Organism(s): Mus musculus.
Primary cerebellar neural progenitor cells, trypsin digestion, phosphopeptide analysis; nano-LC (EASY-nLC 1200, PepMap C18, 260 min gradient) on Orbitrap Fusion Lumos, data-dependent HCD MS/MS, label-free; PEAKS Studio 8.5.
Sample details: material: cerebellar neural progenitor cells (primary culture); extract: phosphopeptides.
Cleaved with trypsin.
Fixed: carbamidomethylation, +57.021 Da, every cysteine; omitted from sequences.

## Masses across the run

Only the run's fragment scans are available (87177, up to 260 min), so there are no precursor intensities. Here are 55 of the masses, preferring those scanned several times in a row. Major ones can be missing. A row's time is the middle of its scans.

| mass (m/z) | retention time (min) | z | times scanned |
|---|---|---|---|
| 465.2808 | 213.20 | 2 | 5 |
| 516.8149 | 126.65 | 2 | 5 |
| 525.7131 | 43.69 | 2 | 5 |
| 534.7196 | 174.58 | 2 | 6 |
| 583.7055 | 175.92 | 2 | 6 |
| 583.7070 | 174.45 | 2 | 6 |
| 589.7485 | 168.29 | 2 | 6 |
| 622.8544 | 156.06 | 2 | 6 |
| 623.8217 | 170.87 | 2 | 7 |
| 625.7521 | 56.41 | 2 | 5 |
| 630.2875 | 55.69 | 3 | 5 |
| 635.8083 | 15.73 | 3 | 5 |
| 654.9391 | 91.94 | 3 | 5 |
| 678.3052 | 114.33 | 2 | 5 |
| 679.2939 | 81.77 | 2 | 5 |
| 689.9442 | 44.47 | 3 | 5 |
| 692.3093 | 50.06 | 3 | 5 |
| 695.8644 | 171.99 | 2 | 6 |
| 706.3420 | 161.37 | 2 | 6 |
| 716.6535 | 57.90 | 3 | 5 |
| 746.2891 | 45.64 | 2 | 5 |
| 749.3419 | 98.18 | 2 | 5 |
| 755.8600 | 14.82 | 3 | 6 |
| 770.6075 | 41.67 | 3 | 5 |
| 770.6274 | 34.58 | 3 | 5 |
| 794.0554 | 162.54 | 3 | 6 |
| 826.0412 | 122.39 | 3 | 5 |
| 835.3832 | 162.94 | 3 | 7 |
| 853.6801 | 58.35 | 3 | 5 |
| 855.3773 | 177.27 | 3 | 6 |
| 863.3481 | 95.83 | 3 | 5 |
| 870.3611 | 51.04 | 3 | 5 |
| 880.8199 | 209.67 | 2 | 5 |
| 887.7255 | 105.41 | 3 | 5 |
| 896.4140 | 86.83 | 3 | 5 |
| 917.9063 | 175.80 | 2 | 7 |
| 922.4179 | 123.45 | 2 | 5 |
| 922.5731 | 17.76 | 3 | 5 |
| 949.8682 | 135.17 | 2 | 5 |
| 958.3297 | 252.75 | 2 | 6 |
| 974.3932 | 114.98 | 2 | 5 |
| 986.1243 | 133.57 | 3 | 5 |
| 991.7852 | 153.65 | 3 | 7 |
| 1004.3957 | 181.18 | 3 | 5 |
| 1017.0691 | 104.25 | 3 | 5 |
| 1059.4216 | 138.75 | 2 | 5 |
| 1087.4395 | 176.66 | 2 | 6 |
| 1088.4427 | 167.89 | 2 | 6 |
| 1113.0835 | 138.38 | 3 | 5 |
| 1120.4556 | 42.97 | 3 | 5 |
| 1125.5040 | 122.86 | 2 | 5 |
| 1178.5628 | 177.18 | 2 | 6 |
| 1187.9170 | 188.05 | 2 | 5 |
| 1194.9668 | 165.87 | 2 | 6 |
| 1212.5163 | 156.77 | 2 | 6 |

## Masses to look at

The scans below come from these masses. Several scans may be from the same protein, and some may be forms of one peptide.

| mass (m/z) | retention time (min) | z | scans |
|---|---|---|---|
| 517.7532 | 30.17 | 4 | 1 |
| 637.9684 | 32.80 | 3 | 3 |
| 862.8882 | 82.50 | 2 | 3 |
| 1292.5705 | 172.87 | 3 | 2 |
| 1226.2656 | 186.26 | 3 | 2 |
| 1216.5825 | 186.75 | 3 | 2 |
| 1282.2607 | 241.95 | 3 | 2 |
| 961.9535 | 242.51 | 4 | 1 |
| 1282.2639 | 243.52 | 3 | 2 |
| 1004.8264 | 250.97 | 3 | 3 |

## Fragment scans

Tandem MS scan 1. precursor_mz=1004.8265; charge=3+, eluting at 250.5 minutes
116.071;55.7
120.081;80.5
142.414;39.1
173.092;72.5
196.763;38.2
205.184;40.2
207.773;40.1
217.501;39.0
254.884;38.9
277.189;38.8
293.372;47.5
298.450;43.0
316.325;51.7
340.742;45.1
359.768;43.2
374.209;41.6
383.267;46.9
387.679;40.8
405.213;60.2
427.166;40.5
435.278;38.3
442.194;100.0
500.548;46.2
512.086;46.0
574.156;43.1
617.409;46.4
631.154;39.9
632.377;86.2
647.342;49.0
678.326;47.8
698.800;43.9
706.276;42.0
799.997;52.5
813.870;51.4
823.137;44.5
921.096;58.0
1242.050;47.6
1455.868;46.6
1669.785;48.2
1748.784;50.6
Peptide call: FSAVLVEPPPLNLPSAGLS(ph)SQELSGPGDGP [less likely] or FSAVLVEPPPLNLPSAGLSS(ph)QELSGPGDGP [less likely] or FSAVLVEPPPLNLPS(ph)AGLSSQELSGPGDGP [less likely] or FSAVLVEPPPLNLPSAGLSSQELS(ph)GPGDGP [less likely]
The site of the modification is ambiguous.
Source protein: Transcription intermediary factor 1-beta (Trim28, Q62318), if the peptide is right
Peak annotations under the best match:
116.071;55.7 = y1
120.081;80.5 = imm F
142.414;39.1 = ?
173.092;72.5 = y2
196.763;38.2 = ?
205.184;40.2 = ?
207.773;40.1 = ?
217.501;39.0 = ?
254.884;38.9 = ?
277.189;38.8 = ?
293.372;47.5 = ?
298.450;43.0 = ?
316.325;51.7 = ?
340.742;45.1 = ?
359.768;43.2 = ?
374.209;41.6 = ?
383.267;46.9 = internal AVLV
387.679;40.8 = ?
405.213;60.2 = b4
427.166;40.5 = ?
435.278;38.3 = ?
442.194;100.0 = y5
500.548;46.2 = ?
512.086;46.0 = ?
574.156;43.1 = ?
617.409;46.4 = ?
631.154;39.9 = ?
632.377;86.2 = internal PPPLNL
647.342;49.0 = ?
678.326;47.8 = ?
698.800;43.9 = ?
706.276;42.0 = ?
799.997;52.5 = ?
813.870;51.4 = ?
823.137;44.5 = ?
921.096;58.0 = ?
1242.050;47.6 = ?
1455.868;46.6 = ?
1669.785;48.2 = ?
1748.784;50.6 = y18

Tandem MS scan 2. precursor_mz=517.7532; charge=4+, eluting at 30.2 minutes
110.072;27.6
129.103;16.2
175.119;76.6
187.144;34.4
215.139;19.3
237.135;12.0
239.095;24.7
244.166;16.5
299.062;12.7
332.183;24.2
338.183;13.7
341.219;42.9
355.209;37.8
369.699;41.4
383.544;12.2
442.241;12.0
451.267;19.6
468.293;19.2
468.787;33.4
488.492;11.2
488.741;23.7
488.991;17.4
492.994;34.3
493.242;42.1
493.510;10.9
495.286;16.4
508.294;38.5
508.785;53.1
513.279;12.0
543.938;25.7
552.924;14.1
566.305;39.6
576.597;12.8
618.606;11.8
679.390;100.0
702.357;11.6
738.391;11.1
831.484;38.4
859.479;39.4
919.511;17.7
Peptide call: RRPTDEKPPADAS(ph)PEPPK [highly likely]
Source protein: Paired amphipathic helix protein Sin3b (Sin3b, Q62141)
Peak annotations:
110.072;27.6 = ?
129.103;16.2 = y1-18
175.119;76.6 = ?
187.144;34.4 = ?
215.139;19.3 = ?
237.135;12.0 = ?
239.095;24.7 = ?
244.166;16.5 = y2
299.062;12.7 = ?
332.183;24.2 = ?
338.183;13.7 = ?
341.219;42.9 = y3
355.209;37.8 = ?
369.699;41.4 = ?
383.544;12.2 = b10^3
442.241;12.0 = b7^2
451.267;19.6 = ?
468.293;19.2 = ?
468.787;33.4 = ?
488.492;11.2 = ?
488.741;23.7 = ?
488.991;17.4 = ?
492.994;34.3 = ?
493.242;42.1 = ?
493.510;10.9 = ?
495.286;16.4 = ?
508.294;38.5 = ?
508.785;53.1 = ?
513.279;12.0 = ?
543.938;25.7 = ?
552.924;14.1 = ?
566.305;39.6 = b10-17^2
576.597;12.8 = b15^3
618.606;11.8 = ?
679.390;100.0 = ?
702.357;11.6 = b13-98^2
738.391;11.1 = ?
831.484;38.4 = ?
859.479;39.4 = ?
919.511;17.7 = ?

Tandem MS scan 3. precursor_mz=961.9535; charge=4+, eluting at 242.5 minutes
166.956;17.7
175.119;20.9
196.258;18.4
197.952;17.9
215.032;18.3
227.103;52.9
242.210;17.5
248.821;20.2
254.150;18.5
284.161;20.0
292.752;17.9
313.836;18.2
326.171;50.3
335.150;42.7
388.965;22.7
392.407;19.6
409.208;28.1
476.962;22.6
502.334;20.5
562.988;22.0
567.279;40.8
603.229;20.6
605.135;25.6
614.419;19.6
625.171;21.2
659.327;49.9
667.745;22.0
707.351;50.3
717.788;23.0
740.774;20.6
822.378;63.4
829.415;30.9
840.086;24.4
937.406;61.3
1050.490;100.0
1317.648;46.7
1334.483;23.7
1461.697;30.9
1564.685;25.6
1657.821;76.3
Peptide call: LAS(ph)PSGS(ph)TSSGLEVVAPEVTSAPVSGPGILDDSATICR [less likely] or LAS(ph)PSGSTS(ph)SGLEVVAPEVTSAPVSGPGILDDSATICR [less likely] or LAS(ph)PSGSTSS(ph)GLEVVAPEVTSAPVSGPGILDDSATICR [less likely] or LAS(ph)PS(ph)GSTSSGLEVVAPEVTSAPVSGPGILDDSATICR [less likely]
The site of the modification is ambiguous.
Source protein: Transcription intermediary factor 1-beta (Trim28, Q62318), if the peptide is right
Peak annotations under the best match:
166.956;17.7 = ?
175.119;20.9 = y1
196.258;18.4 = ?
197.952;17.9 = ?
215.032;18.3 = ?
227.103;52.9 = internal PE
242.210;17.5 = ?
248.821;20.2 = ?
254.150;18.5 = b3-98
284.161;20.0 = internal PVS
292.752;17.9 = ?
313.836;18.2 = ?
326.171;50.3 = internal PEV
335.150;42.7 = y2
388.965;22.7 = ?
392.407;19.6 = ?
409.208;28.1 = ?
476.962;22.6 = ?
502.334;20.5 = ?
562.988;22.0 = ?
567.279;40.8 = ?
603.229;20.6 = ?
605.135;25.6 = ?
614.419;19.6 = ?
625.171;21.2 = ?
659.327;49.9 = y12^2
667.745;22.0 = ?
707.351;50.3 = y6
717.788;23.0 = ?
740.774;20.6 = ?
822.378;63.4 = y7
829.415;30.9 = y16^2
840.086;24.4 = ?
937.406;61.3 = y8
1050.490;100.0 = y9
1317.648;46.7 = y12
1334.483;23.7 = b13
1461.697;30.9 = y14
1564.685;25.6 = ?
1657.821;76.3 = y16

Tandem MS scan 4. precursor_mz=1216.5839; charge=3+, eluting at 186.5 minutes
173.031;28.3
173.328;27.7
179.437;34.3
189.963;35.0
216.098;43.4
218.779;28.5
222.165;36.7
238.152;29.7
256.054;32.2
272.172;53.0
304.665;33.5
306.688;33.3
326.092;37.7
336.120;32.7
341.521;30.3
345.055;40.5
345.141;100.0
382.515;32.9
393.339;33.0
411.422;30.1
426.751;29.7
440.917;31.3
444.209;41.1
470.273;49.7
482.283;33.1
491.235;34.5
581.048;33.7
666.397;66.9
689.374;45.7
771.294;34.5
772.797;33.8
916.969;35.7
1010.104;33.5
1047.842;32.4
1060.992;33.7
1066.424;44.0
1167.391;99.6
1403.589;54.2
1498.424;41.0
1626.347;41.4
Peptide call: SQEVTAGGILGPGNHLLDSPSLTPGEDGDS(ph)PVPTPR [about even]
Source protein: Chromodomain-helicase-DNA-binding protein 8 (Chd8, Q09XV5), if the peptide is right
Peak annotations:
173.031;28.3 = ?
173.328;27.7 = ?
179.437;34.3 = ?
189.963;35.0 = ?
216.098;43.4 = b2
218.779;28.5 = ?
222.165;36.7 = ?
238.152;29.7 = ?
256.054;32.2 = ?
272.172;53.0 = y2
304.665;33.5 = ?
306.688;33.3 = ?
326.092;37.7 = ?
336.120;32.7 = ?
341.521;30.3 = ?
345.055;40.5 = ?
345.141;100.0 = b3
382.515;32.9 = ?
393.339;33.0 = ?
411.422;30.1 = ?
426.751;29.7 = ?
440.917;31.3 = ?
444.209;41.1 = b4
470.273;49.7 = y4
482.283;33.1 = ?
491.235;34.5 = ?
581.048;33.7 = ?
666.397;66.9 = y6
689.374;45.7 = ?
771.294;34.5 = ?
772.797;33.8 = ?
916.969;35.7 = ?
1010.104;33.5 = ?
1047.842;32.4 = ?
1060.992;33.7 = ?
1066.424;44.0 = ?
1167.391;99.6 = ?
1403.589;54.2 = y13
1498.424;41.0 = ?
1626.347;41.4 = ?

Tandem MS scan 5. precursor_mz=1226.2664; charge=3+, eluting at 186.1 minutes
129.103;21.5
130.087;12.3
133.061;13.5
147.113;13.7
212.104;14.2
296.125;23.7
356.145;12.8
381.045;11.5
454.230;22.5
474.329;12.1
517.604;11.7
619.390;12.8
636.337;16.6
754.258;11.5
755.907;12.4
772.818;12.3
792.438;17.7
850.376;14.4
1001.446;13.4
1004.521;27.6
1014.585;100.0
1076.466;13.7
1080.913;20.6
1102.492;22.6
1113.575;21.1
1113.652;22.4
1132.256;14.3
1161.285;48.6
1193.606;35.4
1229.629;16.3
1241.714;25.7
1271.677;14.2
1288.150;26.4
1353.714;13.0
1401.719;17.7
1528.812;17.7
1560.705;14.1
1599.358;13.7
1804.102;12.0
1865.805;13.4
Peptide call: TASPS(ph)PLRPDAPVEKS(ph)PEESTVQVPNLESLTLK [less likely] or TAS(ph)PSPLRPDAPVEKS(ph)PEESTVQVPNLESLTLK [less likely] or T(ph)ASPSPLRPDAPVEKS(ph)PEESTVQVPNLESLTLK [less likely] or TASPS(ph)PLRPDAPVEKSPEES(ph)TVQVPNLESLTLK [less likely]
The site of the modification is ambiguous.
Source protein: Chromodomain-helicase-DNA-binding protein 8 (Chd8, Q09XV5), if the peptide is right
Peak annotations under the best match:
129.103;21.5 = y1-18
130.087;12.3 = y1-17
133.061;13.5 = ?
147.113;13.7 = y1
212.104;14.2 = internal PN
296.125;23.7 = ?
356.145;12.8 = internal PEE
381.045;11.5 = ?
454.230;22.5 = internal PNLE
474.329;12.1 = y4
517.604;11.7 = ?
619.390;12.8 = ?
636.337;16.6 = b7-98
754.258;11.5 = ?
755.907;12.4 = ?
772.818;12.3 = ?
792.438;17.7 = b8-98
850.376;14.4 = ?
1001.446;13.4 = b18-18^2
1004.521;27.6 = b10-98
1014.585;100.0 = y9
1076.466;13.7 = ?
1080.913;20.6 = ?
1102.492;22.6 = b10
1113.575;21.1 = ?
1113.652;22.4 = y10
1132.256;14.3 = ?
1161.285;48.6 = ?
1193.606;35.4 = p-98^3
1229.629;16.3 = ?
1241.714;25.7 = y11
1271.677;14.2 = b13-98
1288.150;26.4 = y23^2
1353.714;13.0 = ?
1401.719;17.7 = ?
1528.812;17.7 = b15-98
1560.705;14.1 = ?
1599.358;13.7 = ?
1804.102;12.0 = ?
1865.805;13.4 = ?

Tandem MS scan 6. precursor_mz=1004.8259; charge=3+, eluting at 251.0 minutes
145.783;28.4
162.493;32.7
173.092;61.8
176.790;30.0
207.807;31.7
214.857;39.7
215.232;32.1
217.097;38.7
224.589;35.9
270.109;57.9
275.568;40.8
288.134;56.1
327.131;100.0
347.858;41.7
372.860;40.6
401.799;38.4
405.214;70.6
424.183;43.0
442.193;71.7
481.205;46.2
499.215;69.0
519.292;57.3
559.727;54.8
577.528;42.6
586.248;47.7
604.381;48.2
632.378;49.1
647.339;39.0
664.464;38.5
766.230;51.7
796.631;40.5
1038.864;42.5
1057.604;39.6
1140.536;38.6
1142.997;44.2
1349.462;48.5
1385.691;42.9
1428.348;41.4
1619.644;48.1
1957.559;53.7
Peptide call: FSAVLVEPPPLNLPSAGLS(ph)SQELSGPGDGP [less likely] or FSAVLVEPPPLNLPSAGLSS(ph)QELSGPGDGP [less likely] or FSAVLVEPPPLNLPS(ph)AGLSSQELSGPGDGP [less likely]
The site of the modification is ambiguous.
Source protein: Transcription intermediary factor 1-beta (Trim28, Q62318), if the peptide is right
Peak annotations under the best match:
145.783;28.4 = ?
162.493;32.7 = ?
173.092;61.8 = y2
176.790;30.0 = ?
207.807;31.7 = ?
214.857;39.7 = ?
215.232;32.1 = ?
217.097;38.7 = b2-18
224.589;35.9 = ?
270.109;57.9 = y3-18
275.568;40.8 = ?
288.134;56.1 = b3-18
327.131;100.0 = y4-18
347.858;41.7 = ?
372.860;40.6 = ?
401.799;38.4 = ?
405.214;70.6 = b4
424.183;43.0 = y5-18
442.193;71.7 = y5
481.205;46.2 = y6-18
499.215;69.0 = y6
519.292;57.3 = internal PPPLN
559.727;54.8 = ?
577.528;42.6 = ?
586.248;47.7 = y7
604.381;48.2 = ?
632.378;49.1 = internal PPPLNL
647.339;39.0 = ?
664.464;38.5 = ?
766.230;51.7 = ?
796.631;40.5 = ?
1038.864;42.5 = ?
1057.604;39.6 = ?
1140.536;38.6 = ?
1142.997;44.2 = ?
1349.462;48.5 = ?
1385.691;42.9 = ?
1428.348;41.4 = ?
1619.644;48.1 = ?
1957.559;53.7 = ?

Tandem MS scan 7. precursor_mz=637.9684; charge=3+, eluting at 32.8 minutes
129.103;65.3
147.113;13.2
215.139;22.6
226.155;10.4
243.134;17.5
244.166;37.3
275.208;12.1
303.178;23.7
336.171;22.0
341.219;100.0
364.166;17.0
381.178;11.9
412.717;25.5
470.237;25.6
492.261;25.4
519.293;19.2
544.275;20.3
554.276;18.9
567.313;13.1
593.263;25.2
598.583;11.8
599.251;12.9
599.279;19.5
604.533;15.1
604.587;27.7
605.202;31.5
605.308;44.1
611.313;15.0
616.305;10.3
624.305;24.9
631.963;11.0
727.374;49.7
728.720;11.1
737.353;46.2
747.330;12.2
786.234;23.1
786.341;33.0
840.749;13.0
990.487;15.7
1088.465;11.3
Peptide call: RPTDEKPPADAS(ph)PEPPK [almost certain]
Source protein: Paired amphipathic helix protein Sin3b (Sin3b, Q62141)
Peak annotations:
129.103;65.3 = y1-18
147.113;13.2 = y1
215.139;22.6 = ?
226.155;10.4 = y2-18
243.134;17.5 = ?
244.166;37.3 = y2
275.208;12.1 = ?
303.178;23.7 = ?
336.171;22.0 = ?
341.219;100.0 = y3
364.166;17.0 = ?
381.178;11.9 = internal PPAD
412.717;25.5 = b7^2
470.237;25.6 = b4
492.261;25.4 = ?
519.293;19.2 = ?
544.275;20.3 = y11-98^2
554.276;18.9 = b10^2
567.313;13.1 = y5
593.263;25.2 = y11^2
598.583;11.8 = ?
599.251;12.9 = ?
599.279;19.5 = b5
604.533;15.1 = ?
604.587;27.7 = ?
605.202;31.5 = ?
605.308;44.1 = p-98^3
611.313;15.0 = ?
616.305;10.3 = ?
624.305;24.9 = b12-98^2
631.963;11.0 = p-18^3
727.374;49.7 = b6
728.720;11.1 = ?
737.353;46.2 = b14-98^2
747.330;12.2 = ?
786.234;23.1 = ?
786.341;33.0 = b14^2
840.749;13.0 = ?
990.487;15.7 = y10-98
1088.465;11.3 = y10

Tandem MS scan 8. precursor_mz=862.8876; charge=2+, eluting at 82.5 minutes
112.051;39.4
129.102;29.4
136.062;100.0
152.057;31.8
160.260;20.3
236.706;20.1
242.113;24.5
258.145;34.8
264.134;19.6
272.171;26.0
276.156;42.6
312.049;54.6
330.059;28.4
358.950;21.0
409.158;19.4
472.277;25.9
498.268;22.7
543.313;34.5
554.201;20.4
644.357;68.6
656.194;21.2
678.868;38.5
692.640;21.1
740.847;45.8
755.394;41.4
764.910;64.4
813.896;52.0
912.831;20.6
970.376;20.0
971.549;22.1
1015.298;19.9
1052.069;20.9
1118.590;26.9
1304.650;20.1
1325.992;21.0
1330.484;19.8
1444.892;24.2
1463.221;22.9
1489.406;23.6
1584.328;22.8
Peptide call: T(ph)ASPS(ph)PLRPDAPVEK [about even] or TAS(ph)PS(ph)PLRPDAPVEK [less likely]
The site of the modification is ambiguous.
Source protein: Chromodomain-helicase-DNA-binding protein 8 (Chd8, Q09XV5)
Peak annotations under the best match:
112.051;39.4 = ?
129.102;29.4 = y1-18
136.062;100.0 = ?
152.057;31.8 = ?
160.260;20.3 = ?
236.706;20.1 = ?
242.113;24.5 = b3-98
258.145;34.8 = y2-18
264.134;19.6 = ?
272.171;26.0 = ?
276.156;42.6 = y2
312.049;54.6 = ?
330.059;28.4 = ?
358.950;21.0 = ?
409.158;19.4 = ?
472.277;25.9 = y4
498.268;22.7 = ?
543.313;34.5 = y5
554.201;20.4 = ?
644.357;68.6 = y12-98^2
656.194;21.2 = ?
678.868;38.5 = ?
692.640;21.1 = ?
740.847;45.8 = b14-98^2
755.394;41.4 = y7
764.910;64.4 = ?
813.896;52.0 = p-98^2
912.831;20.6 = ?
970.376;20.0 = b8
971.549;22.1 = ?
1015.298;19.9 = ?
1052.069;20.9 = ?
1118.590;26.9 = ?
1304.650;20.1 = ?
1325.992;21.0 = ?
1330.484;19.8 = ?
1444.892;24.2 = ?
1463.221;22.9 = ?
1489.406;23.6 = ?
1584.328;22.8 = ?

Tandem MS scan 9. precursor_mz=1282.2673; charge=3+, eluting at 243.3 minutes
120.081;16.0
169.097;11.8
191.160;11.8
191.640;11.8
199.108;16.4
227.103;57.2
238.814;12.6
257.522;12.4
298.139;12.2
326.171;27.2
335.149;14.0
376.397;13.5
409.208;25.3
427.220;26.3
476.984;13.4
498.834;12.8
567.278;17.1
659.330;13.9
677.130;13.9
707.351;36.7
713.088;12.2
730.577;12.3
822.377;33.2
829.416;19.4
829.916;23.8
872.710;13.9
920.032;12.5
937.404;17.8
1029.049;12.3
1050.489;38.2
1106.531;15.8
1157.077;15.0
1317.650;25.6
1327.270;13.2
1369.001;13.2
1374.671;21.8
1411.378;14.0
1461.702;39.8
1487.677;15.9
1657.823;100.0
Peptide call: LAS(ph)PSGSTSS(ph)GLEVVAPEVTSAPVSGPGILDDSATICR [less likely] or LAS(ph)PSGSTS(ph)SGLEVVAPEVTSAPVSGPGILDDSATICR [less likely] or LAS(ph)PSGS(ph)TSSGLEVVAPEVTSAPVSGPGILDDSATICR [less likely] or LAS(ph)PS(ph)GSTSSGLEVVAPEVTSAPVSGPGILDDSATICR [less likely]
The site of the modification is ambiguous.
Source protein: Transcription intermediary factor 1-beta (Trim28, Q62318), if the peptide is right
Peak annotations under the best match:
120.081;16.0 = ?
169.097;11.8 = internal AP
191.160;11.8 = ?
191.640;11.8 = ?
199.108;16.4 = internal PE-28
227.103;57.2 = internal PE
238.814;12.6 = ?
257.522;12.4 = ?
298.139;12.2 = internal APE
326.171;27.2 = internal PEV
335.149;14.0 = y2
376.397;13.5 = ?
409.208;25.3 = ?
427.220;26.3 = internal PEVT
476.984;13.4 = ?
498.834;12.8 = ?
567.278;17.1 = ?
659.330;13.9 = y12^2
677.130;13.9 = ?
707.351;36.7 = y6
713.088;12.2 = ?
730.577;12.3 = ?
822.377;33.2 = y7
829.416;19.4 = y16^2
829.916;23.8 = y16^2 isotope
872.710;13.9 = ?
920.032;12.5 = ?
937.404;17.8 = y8
1029.049;12.3 = ?
1050.489;38.2 = y9
1106.531;15.8 = ?
1157.077;15.0 = y23^2
1317.650;25.6 = y12
1327.270;13.2 = ?
1369.001;13.2 = ?
1374.671;21.8 = y13
1411.378;14.0 = ?
1461.702;39.8 = y14
1487.677;15.9 = ?
1657.823;100.0 = y16

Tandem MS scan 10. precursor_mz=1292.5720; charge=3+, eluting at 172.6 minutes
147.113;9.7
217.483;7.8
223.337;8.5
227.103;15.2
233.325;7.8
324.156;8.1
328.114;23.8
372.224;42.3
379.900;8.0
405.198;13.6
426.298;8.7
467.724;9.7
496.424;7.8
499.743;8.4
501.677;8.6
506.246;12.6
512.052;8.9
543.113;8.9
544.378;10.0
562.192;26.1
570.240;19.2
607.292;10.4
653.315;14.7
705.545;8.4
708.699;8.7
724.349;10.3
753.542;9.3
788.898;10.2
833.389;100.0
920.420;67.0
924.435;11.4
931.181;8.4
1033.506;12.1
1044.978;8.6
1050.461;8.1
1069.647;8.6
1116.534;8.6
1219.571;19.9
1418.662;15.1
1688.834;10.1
Peptide call: APS(ph)PEPPTEEVAAETNSTPDDLEAQDALSPETTEEK [highly likely]
Source protein: NCK-interacting protein with SH3 domain (Nckipsd, Q9ESJ4)
Peak annotations:
147.113;9.7 = y1
217.483;7.8 = ?
223.337;8.5 = ?
227.103;15.2 = internal PE
233.325;7.8 = ?
324.156;8.1 = internal PEP
328.114;23.8 = internal PDD
372.224;42.3 = ?
379.900;8.0 = ?
405.198;13.6 = y3
426.298;8.7 = ?
467.724;9.7 = ?
496.424;7.8 = ?
499.743;8.4 = ?
501.677;8.6 = ?
506.246;12.6 = y4
512.052;8.9 = ?
543.113;8.9 = ?
544.378;10.0 = ?
562.192;26.1 = b5
570.240;19.2 = internal PDDLE
607.292;10.4 = y5
653.315;14.7 = internal PPTEEV
705.545;8.4 = ?
708.699;8.7 = ?
724.349;10.3 = ?
753.542;9.3 = ?
788.898;10.2 = ?
833.389;100.0 = y7
920.420;67.0 = y8
924.435;11.4 = ?
931.181;8.4 = ?
1033.506;12.1 = y9
1044.978;8.6 = y19^2
1050.461;8.1 = ?
1069.647;8.6 = ?
1116.534;8.6 = ?
1219.571;19.9 = y11
1418.662;15.1 = y13
1688.834;10.1 = ?

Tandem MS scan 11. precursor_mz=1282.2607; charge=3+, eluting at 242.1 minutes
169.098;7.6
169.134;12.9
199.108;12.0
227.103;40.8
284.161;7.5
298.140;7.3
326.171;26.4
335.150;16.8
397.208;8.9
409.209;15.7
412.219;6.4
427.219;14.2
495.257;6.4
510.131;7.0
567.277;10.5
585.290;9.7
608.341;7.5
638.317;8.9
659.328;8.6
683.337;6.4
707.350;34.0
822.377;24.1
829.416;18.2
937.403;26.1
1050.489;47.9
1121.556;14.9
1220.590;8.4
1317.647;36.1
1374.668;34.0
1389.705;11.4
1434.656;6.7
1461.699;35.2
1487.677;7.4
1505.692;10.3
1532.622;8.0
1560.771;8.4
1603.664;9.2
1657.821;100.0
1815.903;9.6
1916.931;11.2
Peptide call: LAS(ph)PSGSTSS(ph)GLEVVAPEVTSAPVSGPGILDDSATICR [less likely] or LAS(ph)PSGSTS(ph)SGLEVVAPEVTSAPVSGPGILDDSATICR [less likely] or LASPS(ph)GSTSS(ph)GLEVVAPEVTSAPVSGPGILDDSATICR [less likely] or LASPS(ph)GSTS(ph)SGLEVVAPEVTSAPVSGPGILDDSATICR [less likely]
The site of the modification is ambiguous.
Source protein: Transcription intermediary factor 1-beta (Trim28, Q62318), if the peptide is right
Peak annotations under the best match:
169.098;7.6 = internal AP
169.134;12.9 = ?
199.108;12.0 = internal PE-28
227.103;40.8 = internal PE
284.161;7.5 = internal PVS
298.140;7.3 = internal APE
326.171;26.4 = internal PEV
335.150;16.8 = y2
397.208;8.9 = internal VAPE
409.209;15.7 = ?
412.219;6.4 = ?
427.219;14.2 = internal PEVT
495.257;6.4 = b6-98
510.131;7.0 = ?
567.277;10.5 = ?
585.290;9.7 = internal PEVTSA
608.341;7.5 = ?
638.317;8.9 = ?
659.328;8.6 = y12^2
683.337;6.4 = b8-98
707.350;34.0 = y6
822.377;24.1 = y7
829.416;18.2 = y16^2
937.403;26.1 = y8
1050.489;47.9 = y9
1121.556;14.9 = y22^2
1220.590;8.4 = y11
1317.647;36.1 = y12
1374.668;34.0 = y13
1389.705;11.4 = ?
1434.656;6.7 = b15-98
1461.699;35.2 = y14
1487.677;7.4 = ?
1505.692;10.3 = b16-98
1532.622;8.0 = b15
1560.771;8.4 = y15
1603.664;9.2 = b16
1657.821;100.0 = y16
1815.903;9.6 = y18
1916.931;11.2 = y19

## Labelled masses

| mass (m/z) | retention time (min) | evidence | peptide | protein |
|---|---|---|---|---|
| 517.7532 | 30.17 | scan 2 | RRPTDEKPPADAS(ph)PEPPK | Sin3b |
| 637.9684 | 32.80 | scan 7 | RPTDEKPPADAS(ph)PEPPK | Sin3b |
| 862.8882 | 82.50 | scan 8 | T(ph)ASPS(ph)PLRPDAPVEK (site uncertain) | Chd8 |
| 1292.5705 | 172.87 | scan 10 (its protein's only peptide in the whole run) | APS(ph)PEPPTEEVAAETNSTPDDLEAQDALSPETTEEK | Nckipsd (rests on one peptide) |
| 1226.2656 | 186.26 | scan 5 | TASPS(ph)PLRPDAPVEKS(ph)PEESTVQVPNLESLTLK (only a guess) | Chd8, if the peptide is right |
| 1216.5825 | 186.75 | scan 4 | SQEVTAGGILGPGNHLLDSPSLTPGEDGDS(ph)PVPTPR (uncertain) | Chd8, if the peptide is right |
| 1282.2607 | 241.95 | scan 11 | LAS(ph)PSGSTSS(ph)GLEVVAPEVTSAPVSGPGILDDSATICR (only a guess) | Trim28, if the peptide is right |
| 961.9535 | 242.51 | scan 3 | LAS(ph)PSGS(ph)TSSGLEVVAPEVTSAPVSGPGILDDSATICR (only a guess) | Trim28, if the peptide is right |
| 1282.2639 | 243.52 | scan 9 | LAS(ph)PSGSTSS(ph)GLEVVAPEVTSAPVSGPGILDDSATICR (only a guess) | Trim28, if the peptide is right |
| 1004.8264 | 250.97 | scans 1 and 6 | FSAVLVEPPPLNLPSAGLS(ph)SQELSGPGDGP (only a guess) | Trim28, if the peptide is right |

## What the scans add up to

- Scans 2 and 7: 2 peptides of Paired amphipathic helix protein Sin3b (Sin3b, Q62141). These scans cover residues 686-703 of its 1098 residues.